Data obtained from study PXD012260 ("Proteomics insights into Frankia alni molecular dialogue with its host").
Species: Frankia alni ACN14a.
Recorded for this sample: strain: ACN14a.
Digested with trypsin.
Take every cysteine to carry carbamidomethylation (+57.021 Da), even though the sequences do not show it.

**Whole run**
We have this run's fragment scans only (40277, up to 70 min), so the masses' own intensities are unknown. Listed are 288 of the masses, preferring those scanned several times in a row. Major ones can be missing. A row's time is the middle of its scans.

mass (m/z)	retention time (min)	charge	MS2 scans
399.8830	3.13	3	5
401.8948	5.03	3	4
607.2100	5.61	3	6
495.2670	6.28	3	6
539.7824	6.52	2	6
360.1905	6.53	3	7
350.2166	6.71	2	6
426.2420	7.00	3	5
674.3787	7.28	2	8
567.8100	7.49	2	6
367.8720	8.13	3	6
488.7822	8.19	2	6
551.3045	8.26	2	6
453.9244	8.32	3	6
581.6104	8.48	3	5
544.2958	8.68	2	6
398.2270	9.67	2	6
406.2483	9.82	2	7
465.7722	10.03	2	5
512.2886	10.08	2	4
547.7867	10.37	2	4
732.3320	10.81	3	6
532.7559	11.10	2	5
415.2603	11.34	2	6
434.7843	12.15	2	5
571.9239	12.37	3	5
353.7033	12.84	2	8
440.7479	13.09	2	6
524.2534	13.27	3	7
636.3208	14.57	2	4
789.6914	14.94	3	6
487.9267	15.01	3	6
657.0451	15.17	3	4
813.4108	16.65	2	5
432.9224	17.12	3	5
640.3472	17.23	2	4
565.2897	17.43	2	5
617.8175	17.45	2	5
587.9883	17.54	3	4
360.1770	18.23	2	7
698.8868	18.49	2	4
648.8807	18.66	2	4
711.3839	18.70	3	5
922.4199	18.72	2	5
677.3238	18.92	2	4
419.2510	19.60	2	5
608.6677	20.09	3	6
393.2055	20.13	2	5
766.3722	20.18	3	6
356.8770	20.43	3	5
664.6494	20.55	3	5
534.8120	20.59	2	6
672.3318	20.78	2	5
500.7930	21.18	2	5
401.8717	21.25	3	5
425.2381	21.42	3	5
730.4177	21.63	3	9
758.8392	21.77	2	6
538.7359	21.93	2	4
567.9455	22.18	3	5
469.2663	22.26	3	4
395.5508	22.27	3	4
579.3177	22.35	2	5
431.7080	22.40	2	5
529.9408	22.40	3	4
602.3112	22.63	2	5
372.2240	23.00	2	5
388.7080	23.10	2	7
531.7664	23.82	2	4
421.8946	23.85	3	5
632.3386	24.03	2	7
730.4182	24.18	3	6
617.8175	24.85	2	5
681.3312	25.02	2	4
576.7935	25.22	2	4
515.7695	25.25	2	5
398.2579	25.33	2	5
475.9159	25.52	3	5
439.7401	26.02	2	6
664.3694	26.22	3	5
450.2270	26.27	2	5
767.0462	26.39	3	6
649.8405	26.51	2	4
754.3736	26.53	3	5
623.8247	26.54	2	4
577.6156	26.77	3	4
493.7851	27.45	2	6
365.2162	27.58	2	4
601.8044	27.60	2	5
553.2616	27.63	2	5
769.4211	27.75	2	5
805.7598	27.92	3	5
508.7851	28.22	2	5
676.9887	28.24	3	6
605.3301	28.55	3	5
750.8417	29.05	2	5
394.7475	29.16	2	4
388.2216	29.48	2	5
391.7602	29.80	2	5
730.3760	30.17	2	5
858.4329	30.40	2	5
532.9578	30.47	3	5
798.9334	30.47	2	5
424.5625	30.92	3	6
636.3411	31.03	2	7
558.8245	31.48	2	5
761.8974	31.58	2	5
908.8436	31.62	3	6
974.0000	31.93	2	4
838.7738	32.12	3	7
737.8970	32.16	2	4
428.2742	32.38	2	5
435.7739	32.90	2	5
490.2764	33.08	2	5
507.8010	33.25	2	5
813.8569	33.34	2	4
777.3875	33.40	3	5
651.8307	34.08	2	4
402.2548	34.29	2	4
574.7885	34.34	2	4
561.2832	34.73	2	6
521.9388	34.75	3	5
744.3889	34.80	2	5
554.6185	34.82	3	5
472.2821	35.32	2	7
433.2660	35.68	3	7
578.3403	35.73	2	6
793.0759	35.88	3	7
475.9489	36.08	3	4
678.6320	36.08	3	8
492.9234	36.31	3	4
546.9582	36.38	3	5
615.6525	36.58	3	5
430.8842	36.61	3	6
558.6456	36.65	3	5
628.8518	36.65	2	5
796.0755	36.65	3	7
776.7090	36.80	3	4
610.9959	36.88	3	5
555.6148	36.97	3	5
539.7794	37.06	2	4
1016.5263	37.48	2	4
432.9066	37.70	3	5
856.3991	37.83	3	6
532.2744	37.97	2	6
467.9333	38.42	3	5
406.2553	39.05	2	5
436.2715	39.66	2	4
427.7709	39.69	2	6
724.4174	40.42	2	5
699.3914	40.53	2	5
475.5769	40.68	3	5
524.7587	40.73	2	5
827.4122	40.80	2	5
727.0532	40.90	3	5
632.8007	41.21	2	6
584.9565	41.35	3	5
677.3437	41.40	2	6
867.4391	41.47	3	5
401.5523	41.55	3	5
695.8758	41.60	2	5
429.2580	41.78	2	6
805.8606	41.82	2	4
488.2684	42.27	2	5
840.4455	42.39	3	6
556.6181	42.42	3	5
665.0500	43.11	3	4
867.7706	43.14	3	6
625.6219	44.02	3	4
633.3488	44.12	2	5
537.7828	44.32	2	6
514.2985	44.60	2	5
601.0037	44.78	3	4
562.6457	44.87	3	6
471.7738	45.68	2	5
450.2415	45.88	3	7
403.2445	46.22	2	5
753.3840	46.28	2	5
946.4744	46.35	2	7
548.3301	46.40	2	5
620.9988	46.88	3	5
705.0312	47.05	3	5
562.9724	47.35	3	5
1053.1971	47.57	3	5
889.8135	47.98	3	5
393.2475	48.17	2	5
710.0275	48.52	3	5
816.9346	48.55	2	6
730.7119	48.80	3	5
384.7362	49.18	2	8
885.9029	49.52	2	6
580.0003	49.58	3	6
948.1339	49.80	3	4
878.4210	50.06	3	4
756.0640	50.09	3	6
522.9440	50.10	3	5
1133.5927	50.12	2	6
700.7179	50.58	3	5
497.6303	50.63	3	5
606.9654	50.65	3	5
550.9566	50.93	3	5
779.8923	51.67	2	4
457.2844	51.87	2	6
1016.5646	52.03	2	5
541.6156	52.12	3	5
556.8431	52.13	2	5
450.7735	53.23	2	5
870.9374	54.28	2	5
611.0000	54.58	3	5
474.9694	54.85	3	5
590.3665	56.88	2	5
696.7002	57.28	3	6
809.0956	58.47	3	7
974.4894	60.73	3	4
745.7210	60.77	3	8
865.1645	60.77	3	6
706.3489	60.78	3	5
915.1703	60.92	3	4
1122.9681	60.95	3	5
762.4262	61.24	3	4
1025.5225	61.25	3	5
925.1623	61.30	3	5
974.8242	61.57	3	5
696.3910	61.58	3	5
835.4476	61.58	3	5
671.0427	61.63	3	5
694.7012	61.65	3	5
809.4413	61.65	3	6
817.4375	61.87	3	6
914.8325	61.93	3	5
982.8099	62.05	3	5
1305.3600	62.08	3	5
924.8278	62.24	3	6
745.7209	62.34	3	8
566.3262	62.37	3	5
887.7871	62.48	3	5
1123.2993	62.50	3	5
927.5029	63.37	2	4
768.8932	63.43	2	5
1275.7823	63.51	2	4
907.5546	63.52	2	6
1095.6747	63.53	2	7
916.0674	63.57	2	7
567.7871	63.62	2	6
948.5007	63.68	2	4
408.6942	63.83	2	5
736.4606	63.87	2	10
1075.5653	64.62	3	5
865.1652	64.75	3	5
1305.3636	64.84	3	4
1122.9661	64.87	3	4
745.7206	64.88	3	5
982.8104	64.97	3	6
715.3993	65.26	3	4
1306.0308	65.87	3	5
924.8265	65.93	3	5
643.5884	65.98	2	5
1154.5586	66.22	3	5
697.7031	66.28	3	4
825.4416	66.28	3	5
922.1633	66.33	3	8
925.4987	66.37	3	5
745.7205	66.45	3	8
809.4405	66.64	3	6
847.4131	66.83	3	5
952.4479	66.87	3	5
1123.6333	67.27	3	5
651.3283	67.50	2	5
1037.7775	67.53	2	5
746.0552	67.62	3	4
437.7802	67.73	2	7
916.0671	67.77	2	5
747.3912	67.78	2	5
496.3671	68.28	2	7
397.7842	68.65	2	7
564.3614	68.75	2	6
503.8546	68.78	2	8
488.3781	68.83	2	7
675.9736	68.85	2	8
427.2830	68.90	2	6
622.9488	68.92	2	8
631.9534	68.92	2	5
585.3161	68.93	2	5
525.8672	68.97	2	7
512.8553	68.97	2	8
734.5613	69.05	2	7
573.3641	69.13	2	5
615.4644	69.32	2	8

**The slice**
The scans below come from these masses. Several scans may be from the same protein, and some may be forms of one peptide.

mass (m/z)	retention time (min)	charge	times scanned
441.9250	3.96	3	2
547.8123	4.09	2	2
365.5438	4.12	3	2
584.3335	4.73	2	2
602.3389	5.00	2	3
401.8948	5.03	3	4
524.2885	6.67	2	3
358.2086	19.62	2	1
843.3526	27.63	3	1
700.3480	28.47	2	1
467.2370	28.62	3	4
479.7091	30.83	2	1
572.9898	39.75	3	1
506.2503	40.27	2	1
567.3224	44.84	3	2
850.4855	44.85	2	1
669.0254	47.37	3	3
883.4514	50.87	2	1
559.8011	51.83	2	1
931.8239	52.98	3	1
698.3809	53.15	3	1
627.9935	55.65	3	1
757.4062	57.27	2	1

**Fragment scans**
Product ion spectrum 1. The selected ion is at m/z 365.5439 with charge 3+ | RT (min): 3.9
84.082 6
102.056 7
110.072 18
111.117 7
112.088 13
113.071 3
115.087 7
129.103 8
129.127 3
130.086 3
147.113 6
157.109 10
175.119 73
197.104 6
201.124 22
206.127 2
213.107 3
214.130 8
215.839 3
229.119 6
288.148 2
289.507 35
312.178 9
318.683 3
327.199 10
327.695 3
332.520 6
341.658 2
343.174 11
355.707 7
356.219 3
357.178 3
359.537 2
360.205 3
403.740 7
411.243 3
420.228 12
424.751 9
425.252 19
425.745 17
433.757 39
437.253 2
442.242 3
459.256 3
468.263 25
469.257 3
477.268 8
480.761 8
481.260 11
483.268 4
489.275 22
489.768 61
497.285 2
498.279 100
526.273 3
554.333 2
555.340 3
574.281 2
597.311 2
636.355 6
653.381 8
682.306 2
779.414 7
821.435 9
Assignments: y1 +R 175.119, y5 653.381, y5++ 327.199, y7++ +GR 433.757, y7+++ 289.507, y8++ +E 498.279, y8+++ 332.520, b2 +VE 229.119, b4 +GR 442.242, b6 +PP 636.355, y1-H2O 157.109, y8-H2O++ 489.275, y8-NH3++ 489.768, b4-NH3++ 213.107, a2 201.124, p-H2O+++ 359.537, int(GR) 214.130, int(EGR) 343.174, immonium E 102.056, immonium R-NH3 112.088
Best candidate: VEGRPPQRR
Conf.: 99%
Protein: Two-component system response regulator (FRAAL6583, Q0RBI0)

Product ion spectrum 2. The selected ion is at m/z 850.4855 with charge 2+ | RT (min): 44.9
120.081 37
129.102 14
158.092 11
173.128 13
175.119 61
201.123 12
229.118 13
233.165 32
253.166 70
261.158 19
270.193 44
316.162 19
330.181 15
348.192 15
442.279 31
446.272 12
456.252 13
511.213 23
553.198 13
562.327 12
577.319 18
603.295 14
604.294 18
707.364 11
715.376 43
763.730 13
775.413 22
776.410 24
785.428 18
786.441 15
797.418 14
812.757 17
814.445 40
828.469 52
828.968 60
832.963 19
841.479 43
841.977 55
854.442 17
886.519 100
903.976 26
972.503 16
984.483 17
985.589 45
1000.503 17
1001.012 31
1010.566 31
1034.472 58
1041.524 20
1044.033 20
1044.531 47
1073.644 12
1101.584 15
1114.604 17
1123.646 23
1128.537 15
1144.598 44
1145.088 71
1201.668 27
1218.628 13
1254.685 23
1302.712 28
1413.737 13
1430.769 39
Assignments: y1 +R 175.119, y4 +LTG 446.272, y5 +M 577.319, y8 +PVI 886.519, y9 +V 985.589, y11 +SE 1201.668, y12 +T 1302.712, y13 +Q 1430.769, b2 +LR 270.193, b6 715.376, b7 +V 814.445, b8++ +P 456.252, b9 +V 1010.566, b10 +I 1123.646, b10++ 562.327, b11 +M 1254.685, y1-NH3 158.092, y3-NH3 316.162, y13-NH3 1413.737, y14-NH3++ 785.428, b2-NH3 253.166, b7-NH3 797.418, p-H2O++ 841.479, p-NH3++ 841.977, int(EV-CO) 201.123, int(EV) 229.118
Best candidate: LRQTSEVPVIMLTGR
Conf.: 90%
Protein: Two-component system response regulator (FRAAL6583, Q0RBI0)

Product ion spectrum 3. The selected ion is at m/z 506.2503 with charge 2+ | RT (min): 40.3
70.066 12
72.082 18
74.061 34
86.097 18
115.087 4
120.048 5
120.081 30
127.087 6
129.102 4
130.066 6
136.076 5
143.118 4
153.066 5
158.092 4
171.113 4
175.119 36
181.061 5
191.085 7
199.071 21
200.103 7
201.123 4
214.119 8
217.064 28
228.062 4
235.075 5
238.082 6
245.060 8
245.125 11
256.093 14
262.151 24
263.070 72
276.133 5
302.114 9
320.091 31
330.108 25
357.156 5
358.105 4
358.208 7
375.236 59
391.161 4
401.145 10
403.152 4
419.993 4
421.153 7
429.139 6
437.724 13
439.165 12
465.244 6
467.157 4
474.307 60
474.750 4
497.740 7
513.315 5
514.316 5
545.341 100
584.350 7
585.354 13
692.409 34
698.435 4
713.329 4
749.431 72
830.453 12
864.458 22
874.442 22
Assignments: y1 +R 175.119, y2 +S 262.151, y3 +L 375.236, y4 +V 474.307, y5 +A 545.341, y6 +F 692.409, y7 +G 749.431, y8 +D 864.458, b2 +M(+15.99)D 263.070, b3 +G 320.091, b4 +F 467.157, y1-NH3 158.092, y2-NH3 245.125, y3-NH3 358.208, b2-CH4SO 199.071, b2-H2O 245.060, b3-CH4SO 256.093, a1 120.048, a2 235.075, a4 439.165, p-NH3++ 497.740, int(AV-CO) 143.118, int(AV) 171.113, int(LS) 201.123, int(GFA) 276.133, int(DGFA) 391.161, immonium V 72.082, immonium L/I 86.097, immonium F 120.081
Best candidate: M(+15.99)DGFAVLSR
Conf.: 99%
Protein: Two-component system response regulator (FRAAL6583, Q0RBI0)

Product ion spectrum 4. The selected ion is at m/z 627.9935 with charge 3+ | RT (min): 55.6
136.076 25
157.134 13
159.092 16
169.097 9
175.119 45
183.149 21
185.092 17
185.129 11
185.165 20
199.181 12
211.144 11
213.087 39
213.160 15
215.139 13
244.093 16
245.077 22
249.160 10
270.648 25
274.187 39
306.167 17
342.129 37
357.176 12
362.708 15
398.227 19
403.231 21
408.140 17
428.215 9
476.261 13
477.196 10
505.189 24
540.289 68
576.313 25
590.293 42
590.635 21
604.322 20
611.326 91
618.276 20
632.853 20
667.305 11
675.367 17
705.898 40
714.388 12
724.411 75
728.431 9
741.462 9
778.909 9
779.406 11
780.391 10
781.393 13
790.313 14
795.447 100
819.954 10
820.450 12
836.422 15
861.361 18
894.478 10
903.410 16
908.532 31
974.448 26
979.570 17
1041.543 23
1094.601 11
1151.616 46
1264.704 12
Assignments: y1 +R 175.119, y2 +V 274.187, y3 +E 403.231, y4 +H 540.289, y4++ 270.648, y5 +A 611.326, y5++ 306.167, y6 +L 724.411, y6++ 362.708, y7 +A 795.447, y7++ 398.227, y8 +L 908.532, y9 +A 979.570, y10 +D 1094.601, y11 +G 1151.616, y11++ 576.313, y12 +L 1264.704, y12++ 632.853, y13++ +Y 714.388, y14++ +E 778.909, y15++ +D 836.422, b2 +LP 211.144, b5 +DEY 618.276, b8 +LGD 903.410, b9 +A 974.448, a2 183.149, int(AL-CO) 157.134, int(PD-CO) 185.092, int(AL) 185.129, int(PD) 213.087, int(GDA) 244.093, int(DE) 245.077, int(PDE) 342.129, int(LGDA) 357.176, int(DEY) 408.140, int(PDEY) 505.189, immonium Y 136.076, y14++ 13C 779.406
Best candidate: LPDEYLGDALALAHEVR
Conf.: 99%
Protein: Biotin synthase (bioB, Q0RD46)

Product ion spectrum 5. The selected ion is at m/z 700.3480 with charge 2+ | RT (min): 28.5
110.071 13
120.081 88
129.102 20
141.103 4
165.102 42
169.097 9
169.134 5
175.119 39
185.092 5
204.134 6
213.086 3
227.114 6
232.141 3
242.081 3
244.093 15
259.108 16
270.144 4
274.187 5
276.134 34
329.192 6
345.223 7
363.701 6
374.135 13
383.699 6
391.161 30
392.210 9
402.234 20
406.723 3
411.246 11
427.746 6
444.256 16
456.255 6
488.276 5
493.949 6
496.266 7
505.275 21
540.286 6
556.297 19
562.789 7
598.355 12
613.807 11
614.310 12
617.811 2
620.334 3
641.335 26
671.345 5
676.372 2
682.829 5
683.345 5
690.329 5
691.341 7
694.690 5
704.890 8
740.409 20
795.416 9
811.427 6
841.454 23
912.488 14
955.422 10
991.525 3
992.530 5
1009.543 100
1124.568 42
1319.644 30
Assignments: y1 +R 175.119, y2 +V 274.187, y3 +H 411.246, y4 +E 540.286, y5 +T 641.335, y6 +V 740.409, y7 +T 841.454, y8 +A 912.488, y9 +P 1009.543, y9++ 505.275, y10 +D 1124.568, y10++ 562.789, b2 +FQ 276.134, b3 +D 391.161, y9-H2O 991.525, y9-H2O++ 496.266, y11-H2O++ 617.811, b2-NH3 259.108, b3-NH3 374.135, p-H2O++ 691.341, int(PA-CO) 141.103, int(PA) 169.097, int(DP-CO) 185.092, int(DP) 213.086, int(QD) 244.093, int(PAT) 270.144, immonium H 110.071, immonium F 120.081
Best candidate: FQDPATVTEHVR
Conf.: 90%
Protein: Two-component system response regulator (FRAAL6583, Q0RBI0)

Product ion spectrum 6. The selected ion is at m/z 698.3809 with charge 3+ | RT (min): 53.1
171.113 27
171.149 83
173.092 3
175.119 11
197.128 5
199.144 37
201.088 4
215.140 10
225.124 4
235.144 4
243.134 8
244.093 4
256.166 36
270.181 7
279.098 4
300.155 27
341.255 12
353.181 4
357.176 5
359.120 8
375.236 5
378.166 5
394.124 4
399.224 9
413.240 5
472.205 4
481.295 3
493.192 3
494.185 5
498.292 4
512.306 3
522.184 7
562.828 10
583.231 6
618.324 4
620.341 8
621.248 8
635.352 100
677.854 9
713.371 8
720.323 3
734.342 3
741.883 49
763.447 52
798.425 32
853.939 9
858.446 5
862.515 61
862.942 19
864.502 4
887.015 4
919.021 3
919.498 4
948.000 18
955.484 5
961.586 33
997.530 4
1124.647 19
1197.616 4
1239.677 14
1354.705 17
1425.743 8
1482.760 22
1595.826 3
Assignments: y1 +R 175.119, y3 +SL 375.236, y5 +PY 635.352, y6 +K 763.447, y7 +V 862.515, y8 +V 961.586, y8++ 481.295, y9 +Y 1124.647, y9++ 562.828, y10 +D 1239.677, y10++ 620.341, y11 +D 1354.705, y11++ 677.854, y12 +A 1425.743, y12++ 713.371, y13 +G 1482.760, y13++ 741.883, y14++ +L 798.425, y15++ +E 862.942, y17++ +GL 948.000, y18++ +V 997.530, b2 +VV 199.144, b3 +G 256.166, b5 +LE 498.292, y5-NH3 618.324, y15-H2O++ 853.939, a2 171.149, int(GL) 171.113, int(LE-CO) 215.140, int(LE-H2O) 225.124, int(LE) 243.134, int(GAD) 244.093, int(VGL) 270.181, int(DY) 279.098, int(GLE) 300.155, int(LGAD) 357.176, int(GADD) 359.120, int(DYV) 378.166, int(DDY) 394.124, int(VGLE) 399.224, int(GLEL) 413.240, int(DDYV) 493.192
Best candidate: VVGLELGADDYVVKPYSLR
Conf.: 99%
Protein: Two-component system response regulator (FRAAL6583, Q0RBI0)

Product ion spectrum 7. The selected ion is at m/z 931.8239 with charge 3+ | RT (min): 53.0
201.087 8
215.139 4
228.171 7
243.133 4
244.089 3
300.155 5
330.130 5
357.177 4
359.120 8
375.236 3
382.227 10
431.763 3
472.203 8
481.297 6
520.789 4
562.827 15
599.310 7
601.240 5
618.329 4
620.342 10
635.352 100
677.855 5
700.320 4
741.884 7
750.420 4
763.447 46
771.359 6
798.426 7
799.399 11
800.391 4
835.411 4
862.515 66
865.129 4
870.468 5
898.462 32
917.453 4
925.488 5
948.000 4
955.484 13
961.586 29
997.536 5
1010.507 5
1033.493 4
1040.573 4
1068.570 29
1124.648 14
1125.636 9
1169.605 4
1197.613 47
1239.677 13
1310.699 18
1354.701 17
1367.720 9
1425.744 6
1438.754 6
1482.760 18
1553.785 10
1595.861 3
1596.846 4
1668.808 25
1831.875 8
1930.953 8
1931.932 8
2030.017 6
Assignments: y3 +SLR 375.236, y5 +PY 635.352, y6 +K 763.447, y6++ 382.227, y7 +V 862.515, y7++ 431.763, y8 +V 961.586, y8++ 481.297, y9 +Y 1124.648, y9++ 562.827, y10 +D 1239.677, y10++ 620.342, y11 +D 1354.701, y11++ 677.855, y12 +A 1425.744, y13 +G 1482.760, y13++ 741.884, y14++ +L 798.426, y17++ +GLE 948.000, y18++ +V 997.536, b2 +AE 201.087, b3 +E 330.130, b7 799.399, b8 +V 898.462, b9 +G 955.484, b10 +L 1068.570, b11 +E 1197.613, b11++ 599.310, b12 +L 1310.699, b13 +G 1367.720, b14 +A 1438.754, b15 +D 1553.785, b16 +D 1668.808, b17 +Y 1831.875, b18 +V 1930.953, b19 +V 2030.017, y5-NH3 618.329, a8 870.468, a10 1040.573, p-H2O+++ 925.488, int(LE-CO) 215.139, int(VK) 228.171, int(LE) 243.133, int(GLE) 300.155, int(LGAD) 357.177, int(GADD) 359.120
Best candidate: AEEVDRVVGLELGADDYVVKPYSLR selected as M+1
Conf.: 99%
Protein: Two-component system response regulator (FRAAL6583, Q0RBI0)

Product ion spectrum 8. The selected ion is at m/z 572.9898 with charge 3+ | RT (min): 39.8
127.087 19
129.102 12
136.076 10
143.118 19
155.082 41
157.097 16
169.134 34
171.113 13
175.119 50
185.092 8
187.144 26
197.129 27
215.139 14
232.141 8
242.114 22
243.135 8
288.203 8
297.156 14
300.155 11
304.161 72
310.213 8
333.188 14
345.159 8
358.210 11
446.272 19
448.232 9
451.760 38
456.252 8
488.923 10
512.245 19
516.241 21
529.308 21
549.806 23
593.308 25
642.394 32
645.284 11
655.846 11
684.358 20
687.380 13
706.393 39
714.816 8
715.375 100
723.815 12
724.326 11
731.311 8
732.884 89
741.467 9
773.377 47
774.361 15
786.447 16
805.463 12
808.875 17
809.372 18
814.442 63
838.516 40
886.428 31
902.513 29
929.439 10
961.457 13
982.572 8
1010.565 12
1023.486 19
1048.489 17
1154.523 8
Assignments: y1 +R 175.119, y2 +G 232.141, y3 +T 333.188, y4 +L 446.272, y5 +M(+15.99) 593.308, y5++ 297.156, y6 +I 706.393, y7 +V 805.463, y8 +P 902.513, y8++ 451.760, b6 715.375, b7 +V 814.442, b8++ +P 456.252, b9 +V 1010.565, y5-CH4SO 529.308, y6-CH4SO 642.394, y7-CH4SO 741.467, y8-CH4SO 838.516, b2-NH3++ 127.087, a6 687.380, a7 786.447, a9 982.572, int(PVI) 310.213
Best candidate: LRQTSEVPVIM(+15.99)LTGR selected as M+1
Conf.: 99%
Protein: Two-component system response regulator (FRAAL6583, Q0RBI0)

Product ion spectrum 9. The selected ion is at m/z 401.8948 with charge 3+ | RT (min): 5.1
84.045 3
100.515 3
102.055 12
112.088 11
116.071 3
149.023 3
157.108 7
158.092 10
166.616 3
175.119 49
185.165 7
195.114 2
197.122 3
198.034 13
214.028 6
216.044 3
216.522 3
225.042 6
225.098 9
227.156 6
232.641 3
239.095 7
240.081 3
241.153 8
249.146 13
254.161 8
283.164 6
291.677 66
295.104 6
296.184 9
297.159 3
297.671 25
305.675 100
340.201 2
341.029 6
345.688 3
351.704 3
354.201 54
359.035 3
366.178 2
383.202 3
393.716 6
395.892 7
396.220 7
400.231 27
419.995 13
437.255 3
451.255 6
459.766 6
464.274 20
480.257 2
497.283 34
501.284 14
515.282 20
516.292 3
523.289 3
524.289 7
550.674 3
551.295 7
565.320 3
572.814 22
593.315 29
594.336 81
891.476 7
Assignments: y1 +R 175.119, y3 +PQ 400.231, y4 +P 497.283, y4++ 249.146, y5 +P 594.336, y5++ 297.671, y8 +PAE 891.476, y9++ +R 524.289, b2++ +RR 157.108, b4++ +PA 241.153, b5++ +E 305.675, b6++ +P 354.201, b8++ +PP 451.255, b9++ +Q 515.282, y1-NH3 158.092, y3-NH3 383.202, y4-NH3 480.257, b2-NH3 296.184, b3-NH3++ 197.122, b4-NH3 464.274, b4-NH3++ 232.641, b5-NH3 593.315, b5-NH3++ 297.159, b6-NH3++ 345.688, p-H2O+++ 395.892, p-NH3+++ 396.220, int(PP) 195.114, int(RP) 254.161, immonium E-H2O 84.045, immonium E 102.055, immonium R-NH3 112.088
Best candidate: RRPAEPPPQR
Conf.: 99%
Protein: Two-component system response regulator (FRAAL6583, Q0RBI0)

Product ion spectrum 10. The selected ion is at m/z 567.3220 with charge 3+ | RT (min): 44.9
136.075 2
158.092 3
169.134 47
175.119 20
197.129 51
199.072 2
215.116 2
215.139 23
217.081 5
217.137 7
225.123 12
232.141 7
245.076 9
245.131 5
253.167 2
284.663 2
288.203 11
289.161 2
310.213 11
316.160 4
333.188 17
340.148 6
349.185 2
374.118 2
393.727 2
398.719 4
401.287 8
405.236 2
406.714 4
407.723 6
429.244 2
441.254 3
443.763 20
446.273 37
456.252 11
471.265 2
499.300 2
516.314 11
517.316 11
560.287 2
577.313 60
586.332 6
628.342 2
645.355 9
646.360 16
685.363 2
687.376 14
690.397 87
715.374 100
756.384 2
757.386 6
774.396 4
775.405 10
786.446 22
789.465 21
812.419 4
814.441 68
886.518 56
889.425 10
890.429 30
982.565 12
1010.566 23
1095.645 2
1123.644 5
The same neutral mass as scan 2, in a different charge state and at about the same time. Recurring here: scan 2's b7, b8++, b9, b10, y1, y4, y5 and y8.
Assignments: y1 +R 175.119, y2 +G 232.141, y3 +T 333.188, y4 +L 446.273, y5 +M 577.313, y5++ 289.161, y6 +I 690.397, y7 +V 789.465, y8 +P 886.518, y8++ 443.763, b4 499.300, b5 +S 586.332, b6 +E 715.374, b7 +V 814.441, b7++ 407.723, b8++ +P 456.252, b9 +V 1010.566, b10 +I 1123.644, y1-NH3 158.092, y2-NH3 215.116, y3-NH3 316.160, y4-NH3 429.244, y5-NH3 560.287, b2-NH3 253.167, b5-H2O++ 284.663, b6-H2O++ 349.185, b7-H2O++ 398.719, a6 687.376, a7 786.446, a9 982.565, a10 1095.645, int(VP-CO) 169.134, int(VP) 197.129, int(SE-H2O) 199.072, int(LT) 215.139, int(SE) 217.081, int(IM-CO) 217.137, int(IM) 245.131, int(PVI) 310.213, int(PVIM) 441.254
Best candidate: LRQTSEVPVIMLTGR
Conf.: 99%
Protein: Two-component system response regulator (FRAAL6583, Q0RBI0)

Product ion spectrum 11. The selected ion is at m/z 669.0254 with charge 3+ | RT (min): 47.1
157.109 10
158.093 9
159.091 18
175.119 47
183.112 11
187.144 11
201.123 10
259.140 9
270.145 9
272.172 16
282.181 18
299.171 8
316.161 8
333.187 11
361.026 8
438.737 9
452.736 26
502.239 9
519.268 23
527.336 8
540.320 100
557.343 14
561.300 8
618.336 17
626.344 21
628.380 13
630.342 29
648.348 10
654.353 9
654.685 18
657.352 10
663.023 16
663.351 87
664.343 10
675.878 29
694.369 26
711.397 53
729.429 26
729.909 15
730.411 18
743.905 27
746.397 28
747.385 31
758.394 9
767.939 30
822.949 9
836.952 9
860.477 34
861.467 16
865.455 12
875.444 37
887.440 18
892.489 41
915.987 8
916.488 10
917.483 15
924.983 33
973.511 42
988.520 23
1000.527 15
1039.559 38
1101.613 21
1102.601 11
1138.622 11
Assignments: y1 +R 175.119, y3 +GT 333.187, y4 +W 519.268, y5 +V 618.336, y6 +Q 746.397, y7 +E 875.444, y8 +L 988.520, y9 +L 1101.613, y12++ +REE 758.394, y15++ +VFS 924.983, b7++ 452.736, b10++ +LLE 630.342, b11++ +Q 694.369, b12++ +V 743.905, b13++ +W 836.952, b14++ +G 865.455, b15++ +T 915.987, y1-H2O 157.109, y1-NH3 158.093, y2-NH3 259.140, y3-NH3 316.161, y4-NH3 502.239, b7-NH3 887.440, b8-NH3 1000.527, p-H2O+++ 663.023, p-NH3+++ 663.351, immonium W 159.091, b15++ 13C 916.488
Best candidate: RVFSREELLEQVWGTR
Conf.: 99%
Protein: Two-component system response regulator (FRAAL6583, Q0RBI0)
Probable co-eluting peptide: VTVFYTAPTAIR [z=2] - b2 201.123, y5 557.343, y6 628.380, y7 729.429, y8 892.489, y9 1039.559, y10 1138.622

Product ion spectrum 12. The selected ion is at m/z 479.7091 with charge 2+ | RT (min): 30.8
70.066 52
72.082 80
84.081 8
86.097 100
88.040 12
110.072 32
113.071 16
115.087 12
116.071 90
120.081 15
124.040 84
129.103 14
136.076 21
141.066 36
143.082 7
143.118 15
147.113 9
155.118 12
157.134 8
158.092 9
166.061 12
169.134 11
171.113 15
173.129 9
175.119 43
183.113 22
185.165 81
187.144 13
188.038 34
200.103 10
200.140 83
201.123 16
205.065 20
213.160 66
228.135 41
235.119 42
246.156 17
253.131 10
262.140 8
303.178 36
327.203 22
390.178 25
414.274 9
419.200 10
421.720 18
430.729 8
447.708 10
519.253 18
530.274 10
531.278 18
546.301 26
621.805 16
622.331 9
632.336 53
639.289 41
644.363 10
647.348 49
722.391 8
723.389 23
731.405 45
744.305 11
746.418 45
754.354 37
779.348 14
Assignments: y1 +P 116.071, y6 754.354, b2 +GM(+15.99) 205.065, b2-CH4SO 141.066, b7-CH4SO 779.348, p-CH4SO++ 447.708, immonium P 70.066, immonium D 88.040, immonium F 120.081, immonium Y 136.076
Best candidate: GM(+15.99)GYRFDP
Conf.: 85%
Protein: Two-component system response regulator (FRAAL6583, Q0RBI0)
Probable co-eluting peptide: NLVLTDGAR [z=2] - y1 175.119, b2 228.135, y2 246.156, y3 303.178, b3 327.203, y5 519.253, y6 632.336, y7 731.405

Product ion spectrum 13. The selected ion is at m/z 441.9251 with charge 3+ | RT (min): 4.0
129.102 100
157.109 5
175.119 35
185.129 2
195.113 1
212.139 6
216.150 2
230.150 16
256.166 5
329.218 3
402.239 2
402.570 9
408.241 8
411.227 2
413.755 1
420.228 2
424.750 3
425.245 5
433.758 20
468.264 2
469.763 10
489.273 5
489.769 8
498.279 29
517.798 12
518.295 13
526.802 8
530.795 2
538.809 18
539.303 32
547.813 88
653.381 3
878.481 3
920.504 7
Relative to scan 1, this peptide measures about 229.14 Da heavier. The peaks in common include scan 1's y1, y5, y7++ and y8++.
Assignments: y1 +R 175.119, y5 653.381, y7++ +GR 433.758, y8++ +E 498.279, y9++ +V 547.813, y10+++ +K 408.241, b2 +TK 230.150, b3 +V 329.218, y1-H2O 157.109, y4-NH3 539.303, y7-NH3++ 425.245, y8-H2O++ 489.273, y8-NH3++ 489.769, y9-H2O++ 538.809, b2-H2O 212.139, int(PP) 195.113
Best candidate: TKVEGRPPQRR
Conf.: 99%
Protein: Two-component system response regulator (FRAAL6583, Q0RBI0)

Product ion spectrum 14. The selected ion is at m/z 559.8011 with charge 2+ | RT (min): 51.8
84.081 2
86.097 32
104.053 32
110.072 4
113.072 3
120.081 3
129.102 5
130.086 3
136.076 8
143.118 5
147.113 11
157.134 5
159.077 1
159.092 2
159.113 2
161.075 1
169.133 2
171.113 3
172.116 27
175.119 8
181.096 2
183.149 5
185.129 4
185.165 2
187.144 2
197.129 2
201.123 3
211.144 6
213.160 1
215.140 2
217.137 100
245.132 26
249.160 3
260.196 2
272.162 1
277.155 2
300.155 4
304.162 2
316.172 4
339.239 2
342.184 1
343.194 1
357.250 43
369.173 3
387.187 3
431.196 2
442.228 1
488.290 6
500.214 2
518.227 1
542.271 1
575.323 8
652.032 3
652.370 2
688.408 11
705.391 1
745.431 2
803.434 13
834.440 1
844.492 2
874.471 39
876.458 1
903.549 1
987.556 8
Assignments: y1 +K 147.113, y2 +I 260.196, y3 +P 357.250, y4 +M 488.290, y5 +S 575.323, y6 +L 688.408, y7 +D 803.434, y8 +A 874.471, y9 +L 987.556, b2 +ML 245.132, b3 +A 316.172, b4 +D 431.196, y1-H2O 129.102, y1-NH3 130.086, y3-H2O 339.239, a2 217.137, int(LA-CO) 157.134, int(PI-CO) 183.149, int(LA) 185.129, int(LS) 201.123, int(PI) 211.144, int(LAD) 300.155, int(MPI) 342.184, int(ADLS) 387.187, immonium K-NH3 84.081, immonium L/I 86.097, immonium M 104.053
Best candidate: MLADLSMPIK
Conf.: 99%
Protein: Biotin synthase (bioB, Q0RD46)

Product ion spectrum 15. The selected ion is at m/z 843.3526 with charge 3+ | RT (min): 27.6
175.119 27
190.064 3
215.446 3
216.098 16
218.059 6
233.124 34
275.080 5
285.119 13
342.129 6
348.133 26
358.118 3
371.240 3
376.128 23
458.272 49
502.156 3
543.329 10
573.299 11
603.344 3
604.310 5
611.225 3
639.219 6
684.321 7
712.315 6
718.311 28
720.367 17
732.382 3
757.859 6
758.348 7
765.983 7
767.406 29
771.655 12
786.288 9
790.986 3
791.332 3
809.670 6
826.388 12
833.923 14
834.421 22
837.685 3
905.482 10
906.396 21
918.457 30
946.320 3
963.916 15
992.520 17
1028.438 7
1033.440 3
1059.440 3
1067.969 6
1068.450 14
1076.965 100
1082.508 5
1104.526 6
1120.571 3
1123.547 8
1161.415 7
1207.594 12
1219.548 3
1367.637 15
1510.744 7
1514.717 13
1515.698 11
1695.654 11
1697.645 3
Assignments: y1 +R 175.119, y3 +PV 371.240, y4 +S 458.272, y5 +D 573.299, y6 +F 720.367, y8 +GK 905.482, y9 +S 992.520, y10 +Q 1120.571, y11 +S 1207.594, y11++ 604.310, y12 +C 1367.637, y12++ 684.321, y13 +F 1514.717, y13++ 757.859, y14++ +H 826.388, y15++ +C 906.396, y16++ +D 963.916, y17++ +E 1028.438, y18++ +P 1076.965, y19+++ +C 771.655, y21+++ +GG 809.670, b3 +TGG 216.098, b4 +C 376.128, b10 1161.415, y18-H2O++ 1067.969, y18-NH3++ 1068.450, b4-H2O 358.118, a4 348.133, p-NH3+++ 837.685, int(GC-CO) 190.064, int(GC) 218.059, int(GGC) 275.080, int(PED) 342.129, int(CPED) 502.156, int(PEDCH) 639.219, int(PEDCHF) 786.288
Best candidate: TGGCPEDCHFCSQSGKFDSPVR
Conf.: 99%
Protein: Biotin synthase (bioB, Q0RD46)

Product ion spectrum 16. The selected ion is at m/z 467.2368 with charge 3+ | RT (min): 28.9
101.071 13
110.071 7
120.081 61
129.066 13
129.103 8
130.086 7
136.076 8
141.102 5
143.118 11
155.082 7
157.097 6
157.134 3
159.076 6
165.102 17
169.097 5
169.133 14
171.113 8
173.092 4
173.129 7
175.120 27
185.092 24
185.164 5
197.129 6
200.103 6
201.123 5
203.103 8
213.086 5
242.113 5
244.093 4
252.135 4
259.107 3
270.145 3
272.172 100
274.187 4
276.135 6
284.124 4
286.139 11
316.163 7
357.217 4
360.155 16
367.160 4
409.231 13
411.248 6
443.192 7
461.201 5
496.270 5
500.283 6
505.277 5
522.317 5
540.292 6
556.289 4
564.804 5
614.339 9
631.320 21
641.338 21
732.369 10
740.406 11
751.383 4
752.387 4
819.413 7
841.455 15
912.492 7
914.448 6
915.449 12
The same neutral mass as scan 5, in a different charge state and at about the same time. The peaks in common include that scan's y2, y3, y4, y5, y6, y7, y8 and y9++.
Assignments: y1 +R 175.120, y2 +V 274.187, y3 +H 411.248, y4 +E 540.292, y5 +T 641.338, y6 +V 740.406, y7 +T 841.455, y8 +A 912.492, y9++ +P 505.277, b2 +FQ 276.135, y9-H2O++ 496.270, b2-NH3 259.107, int(PAT-H2O) 252.135, int(PAT) 270.145, int(DPA) 284.124, immonium Q 101.071, immonium H 110.071, immonium F 120.081
Best candidate: FQDPATVTEHVR
Conf.: 99%
Protein: Two-component system response regulator (FRAAL6583, Q0RBI0)
Probable co-eluting peptide: GAASPVYNDLPHR [z=3] - b2 129.066, b3 200.103, y3 409.231, y4 522.317, y6 751.383, y7 914.448

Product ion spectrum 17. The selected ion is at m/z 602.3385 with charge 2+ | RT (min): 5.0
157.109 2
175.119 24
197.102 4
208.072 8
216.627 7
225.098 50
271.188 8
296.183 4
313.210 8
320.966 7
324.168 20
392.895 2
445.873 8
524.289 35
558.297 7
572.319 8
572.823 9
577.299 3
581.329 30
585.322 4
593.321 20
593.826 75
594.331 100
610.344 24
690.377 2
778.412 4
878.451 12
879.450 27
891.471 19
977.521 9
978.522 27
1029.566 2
The same neutral mass as scan 9, at another charge and at about the same time. Shared peaks include that scan's y1, y5, y8 and y9++.
Assignments: y1 +R 175.119, y5 594.331, y8 +PAE 891.471, y9++ +R 524.289, b2 +RR 313.210, b5 +PAE 610.344, b9 1029.566, y1-H2O 157.109, b2-NH3 296.183, b5-NH3 593.321, p-NH3++ 593.826
Best candidate: RRPAEPPPQR
Conf.: 90%
Protein: Two-component system response regulator (FRAAL6583, Q0RBI0)
Probable co-eluting peptide: SHVTSACGVKR [z=2] - b2 225.098, b3 324.168, y6 690.377, y8 878.451, y9 977.521

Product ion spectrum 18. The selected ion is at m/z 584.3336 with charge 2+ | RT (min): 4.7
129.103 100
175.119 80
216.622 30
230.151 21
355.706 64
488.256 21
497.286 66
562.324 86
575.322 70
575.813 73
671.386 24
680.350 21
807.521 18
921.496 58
Relative to scan 13, the neutral mass is about 156.10 Da lighter. The peaks in common include scan 13's b2 and y1. Shifted by that mass, divided by the ion's charge: scan 13's y5 to 497.286 (y4 here), y7++ to 355.706 (y6++ here).
Assignments: y1 +R 175.119, y4 +PPQ 497.286, y6++ +GR 355.706, b2 +TK 230.151, b6 671.386, y8-NH3 921.496
Best candidate: TKVEGRPPQR
Conf.: 90%
Protein: Two-component system response regulator (FRAAL6583, Q0RBI0)

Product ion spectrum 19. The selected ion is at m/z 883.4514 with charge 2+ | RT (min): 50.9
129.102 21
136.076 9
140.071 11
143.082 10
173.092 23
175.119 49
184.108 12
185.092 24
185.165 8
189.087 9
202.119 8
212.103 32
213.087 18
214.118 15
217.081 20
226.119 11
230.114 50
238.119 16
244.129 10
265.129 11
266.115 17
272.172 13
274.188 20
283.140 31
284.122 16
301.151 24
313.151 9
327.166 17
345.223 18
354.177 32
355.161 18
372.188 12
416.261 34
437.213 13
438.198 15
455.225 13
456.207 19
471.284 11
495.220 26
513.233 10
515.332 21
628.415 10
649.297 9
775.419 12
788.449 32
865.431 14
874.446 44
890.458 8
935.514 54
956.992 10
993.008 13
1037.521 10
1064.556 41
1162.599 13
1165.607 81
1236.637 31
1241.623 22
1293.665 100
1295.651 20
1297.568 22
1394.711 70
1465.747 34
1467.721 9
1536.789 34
Assignments: y1 +R 175.119, y2 +V 274.188, y3 +A 345.223, y4 +A 416.261, y5 +V 515.332, y6 +I 628.415, y7 +C 788.449, y8 +F 935.514, y9 +E 1064.556, y10 +T 1165.607, y11 +A 1236.637, y12 +G 1293.665, y13 +T 1394.711, y14 +A 1465.747, y15 +A 1536.789, b2 +QT 230.114, b3 +A 301.151, b4 +A 372.188, b2-H2O 212.103, b2-NH3 213.087, b3-H2O 283.140, b3-NH3 284.122, b4-H2O 354.177, b4-NH3 355.161, b5-H2O 455.225, b5-NH3 456.207, b6-NH3 513.233, a2 202.119, p-H2O++ 874.446, int(AA) 143.082, int(TA) 173.092, int(TAA-H2O) 226.119, int(TAA) 244.129
Best candidate: QTAATGATEFCIVAAVR
Conf.: 99%
Protein: Biotin synthase (bioB, Q0RD46)

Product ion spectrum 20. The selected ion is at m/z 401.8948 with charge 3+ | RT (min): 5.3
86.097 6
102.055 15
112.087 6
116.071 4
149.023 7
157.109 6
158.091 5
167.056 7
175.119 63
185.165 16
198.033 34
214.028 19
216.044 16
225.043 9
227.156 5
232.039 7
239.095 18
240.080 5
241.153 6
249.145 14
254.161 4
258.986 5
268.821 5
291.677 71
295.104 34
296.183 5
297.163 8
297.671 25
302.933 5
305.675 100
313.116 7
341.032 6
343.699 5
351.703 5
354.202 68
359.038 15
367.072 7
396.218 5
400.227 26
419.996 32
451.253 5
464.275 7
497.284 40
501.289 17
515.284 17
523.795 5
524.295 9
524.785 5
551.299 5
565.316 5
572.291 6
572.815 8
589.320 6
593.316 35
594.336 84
Same precursor as scan 9 and at about the same time. The peaks in common include that scan's b8++, b9++, y1, y3, y4, y4++, y5 and y5++.
Assignments: y1 +R 175.119, y3 +PQ 400.227, y4 +P 497.284, y4++ 249.145, y5 +P 594.336, y5++ 297.671, b2++ +RR 157.109, b4++ +PA 241.153, b5++ +E 305.675, b6++ +P 354.202, b8++ +PP 451.253, b9++ +Q 515.284, y1-NH3 158.091, b2-NH3 296.183, b4-NH3 464.275, b5-NH3 593.316, b5-NH3++ 297.163, p-NH3+++ 396.218, int(RP) 254.161, immonium E 102.055, immonium R-NH3 112.087
Best candidate: RRPAEPPPQR
Conf.: 99%
Protein: Two-component system response regulator (FRAAL6583, Q0RBI0)

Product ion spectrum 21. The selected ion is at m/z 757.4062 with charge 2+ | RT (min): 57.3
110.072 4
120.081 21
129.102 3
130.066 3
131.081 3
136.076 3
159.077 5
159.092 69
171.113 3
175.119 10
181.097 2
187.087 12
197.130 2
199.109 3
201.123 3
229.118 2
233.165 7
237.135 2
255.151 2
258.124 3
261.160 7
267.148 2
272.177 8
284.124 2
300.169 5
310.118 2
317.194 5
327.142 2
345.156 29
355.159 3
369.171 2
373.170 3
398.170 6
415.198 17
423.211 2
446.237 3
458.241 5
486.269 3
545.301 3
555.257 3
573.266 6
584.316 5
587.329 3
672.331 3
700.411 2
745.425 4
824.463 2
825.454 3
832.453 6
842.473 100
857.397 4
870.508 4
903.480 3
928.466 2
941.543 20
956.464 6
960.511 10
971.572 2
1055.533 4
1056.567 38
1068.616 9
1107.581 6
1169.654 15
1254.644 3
Assignments: y1 +R 175.119, y3 +AA 317.194, y4 +E 446.237, y5 +V 545.301, y7 +SL 745.425, y8 +P 842.473, y9 +V 941.543, y10 +D 1056.567, y11 +L 1169.654, b2 +SA 159.077, b3 +W 345.156, b4 +L 458.241, b5 +D 573.266, b6 +V 672.331, y3-NH3 300.169, y8-H2O 824.463, y8-NH3 825.454, b3-H2O 327.142, b5-H2O 555.257, a2 131.081, int(VP) 197.130, int(SL) 201.123, int(LD) 229.118, int(AW) 258.124, int(WLD) 415.198, immonium W 159.092
Best candidate: SAWLDVPSLVEAAR
Conf.: 99%
Protein: Biotin synthase (bioB, Q0RD46)
Probable co-eluting peptide: HVWVYDGVVFPTIGLNAVAGR [z=3] - b2 237.135, b3 423.211, y6 587.329, y7 700.411, b7 857.397, b8 956.464, b9 1055.533, y11 1068.616

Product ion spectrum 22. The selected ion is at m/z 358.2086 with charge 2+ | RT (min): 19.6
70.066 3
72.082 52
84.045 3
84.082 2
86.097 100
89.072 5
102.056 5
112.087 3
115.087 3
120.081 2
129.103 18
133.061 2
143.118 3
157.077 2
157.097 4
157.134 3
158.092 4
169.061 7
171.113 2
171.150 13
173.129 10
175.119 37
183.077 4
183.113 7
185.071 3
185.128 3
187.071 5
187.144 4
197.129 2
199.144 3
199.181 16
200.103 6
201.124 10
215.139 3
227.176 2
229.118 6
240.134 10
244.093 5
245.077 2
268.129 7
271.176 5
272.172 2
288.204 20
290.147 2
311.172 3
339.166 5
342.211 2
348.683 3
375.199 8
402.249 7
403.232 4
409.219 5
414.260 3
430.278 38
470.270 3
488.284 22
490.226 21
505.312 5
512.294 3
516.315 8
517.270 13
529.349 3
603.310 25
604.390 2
Assignments: y1 +R 175.119, y2 +I 288.204, y4 +AA 430.278, y5 +V 529.349, b2 +EG 187.071, y1-NH3 158.092, y2-NH3 271.176, y3-NH3 342.211, b2-H2O 169.061, b3-H2O 268.129, b4-H2O 339.166, a1 102.056, int(GV-CO) 129.103, int(VA-CO) 143.118, int(GV) 157.097, int(AI-CO) 157.134, int(VA) 171.113, int(AI) 185.128, immonium V 72.082, immonium E-H2O 84.045, immonium L/I 86.097, immonium R-NH3 112.087
Best candidate: EGVAAIR
Conf.: 35%
Protein: Biotin synthase (bioB, Q0RD46), if the peptide is right

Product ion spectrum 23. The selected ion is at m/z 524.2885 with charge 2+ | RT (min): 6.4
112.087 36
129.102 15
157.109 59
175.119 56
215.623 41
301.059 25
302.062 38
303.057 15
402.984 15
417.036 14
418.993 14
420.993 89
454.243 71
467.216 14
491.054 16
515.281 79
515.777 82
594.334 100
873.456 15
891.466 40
Relative to scan 17, this peptide measures about 156.10 Da lighter. Recurring here: that scan's y1, y5 and y8. Moved by the same mass: scan 17's b5 to 454.243 (b4 here), b9 to 873.456 (b8 here).
Assignments: y1 +R 175.119, y5 594.334, y8 +PAE 891.466, b4 454.243, b8 873.456, y1-H2O 157.109, p-H2O++ 515.281, p-NH3++ 515.777, immonium R-NH3 112.087
Best candidate: RPAEPPPQR
Conf.: 90%
Protein: Two-component system response regulator (FRAAL6583, Q0RBI0)

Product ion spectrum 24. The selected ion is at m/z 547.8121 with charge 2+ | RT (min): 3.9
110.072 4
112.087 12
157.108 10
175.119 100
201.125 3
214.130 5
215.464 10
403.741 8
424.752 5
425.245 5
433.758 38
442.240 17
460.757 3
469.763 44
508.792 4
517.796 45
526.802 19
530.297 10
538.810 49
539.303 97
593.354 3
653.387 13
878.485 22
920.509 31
Same neutral mass as scan 1, at another charge and at about the same time. The peaks in common include that scan's b4, y1, y5 and y7++.
Assignments: y1 +R 175.119, y5 653.387, y7++ +GR 433.758, b4 442.240, b8 920.509, b8++ 460.757, y1-H2O 157.108, y7-NH3++ 425.245, a2 201.125, p-H2O++ 538.810, int(GR) 214.130, immonium R-NH3 112.087
Best candidate: VEGRPPQRR
Conf.: 95%
Protein: Two-component system response regulator (FRAAL6583, Q0RBI0)

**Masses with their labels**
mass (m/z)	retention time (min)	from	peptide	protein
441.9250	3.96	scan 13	TKVEGRPPQRR	Two-component system response regulator (Q0RBI0)
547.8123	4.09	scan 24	VEGRPPQRR	Two-component system response regulator (Q0RBI0)
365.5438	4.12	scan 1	VEGRPPQRR	Two-component system response regulator (Q0RBI0)
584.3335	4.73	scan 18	TKVEGRPPQR	Two-component system response regulator (Q0RBI0)
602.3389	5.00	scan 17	RRPAEPPPQR	Two-component system response regulator (Q0RBI0)
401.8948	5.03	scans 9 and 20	RRPAEPPPQR	Two-component system response regulator (Q0RBI0)
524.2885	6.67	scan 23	RPAEPPPQR	Two-component system response regulator (Q0RBI0)
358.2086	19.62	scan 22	EGVAAIR (only a guess)	bioB, if the peptide is right
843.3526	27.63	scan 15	TGGCPEDCHFCSQSGKFDSPVR	bioB
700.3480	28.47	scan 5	FQDPATVTEHVR	Two-component system response regulator (Q0RBI0)
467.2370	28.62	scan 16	FQDPATVTEHVR	Two-component system response regulator (Q0RBI0)
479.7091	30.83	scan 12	GM(+15.99)GYRFDP	Two-component system response regulator (Q0RBI0)
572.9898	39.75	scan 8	LRQTSEVPVIM(+15.99)LTGR selected as M+1	Two-component system response regulator (Q0RBI0)
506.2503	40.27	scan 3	M(+15.99)DGFAVLSR	Two-component system response regulator (Q0RBI0)
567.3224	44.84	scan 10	LRQTSEVPVIMLTGR	Two-component system response regulator (Q0RBI0)
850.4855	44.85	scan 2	LRQTSEVPVIMLTGR	Two-component system response regulator (Q0RBI0)
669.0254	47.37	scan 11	RVFSREELLEQVWGTR	Two-component system response regulator (Q0RBI0)
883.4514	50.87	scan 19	QTAATGATEFCIVAAVR	bioB
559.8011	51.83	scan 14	MLADLSMPIK	bioB
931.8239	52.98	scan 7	AEEVDRVVGLELGADDYVVKPYSLR selected as M+1	Two-component system response regulator (Q0RBI0)
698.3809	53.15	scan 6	VVGLELGADDYVVKPYSLR	Two-component system response regulator (Q0RBI0)
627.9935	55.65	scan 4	LPDEYLGDALALAHEVR	bioB
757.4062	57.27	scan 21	SAWLDVPSLVEAAR	bioB

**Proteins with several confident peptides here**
- Scans 1, 2, 3, 5, 6, 7, 8, 9, 10, 11, 12, 13, 16, 17, 18, 20, 23 and 24: 12 peptides of Two-component system response regulator (FRAAL6583, Q0RBI0). These scans cover residues 31-79, 91-100, 148-175, 179-189 and 196-203 of its 203 residues.
- Scans 4, 14, 15, 19 and 21: 5 peptides of Biotin synthase (bioB, Q0RD46). These scans cover residues 51-67, 85-137 and 336-345 of its 351 residues. Scan 22 may belong here too.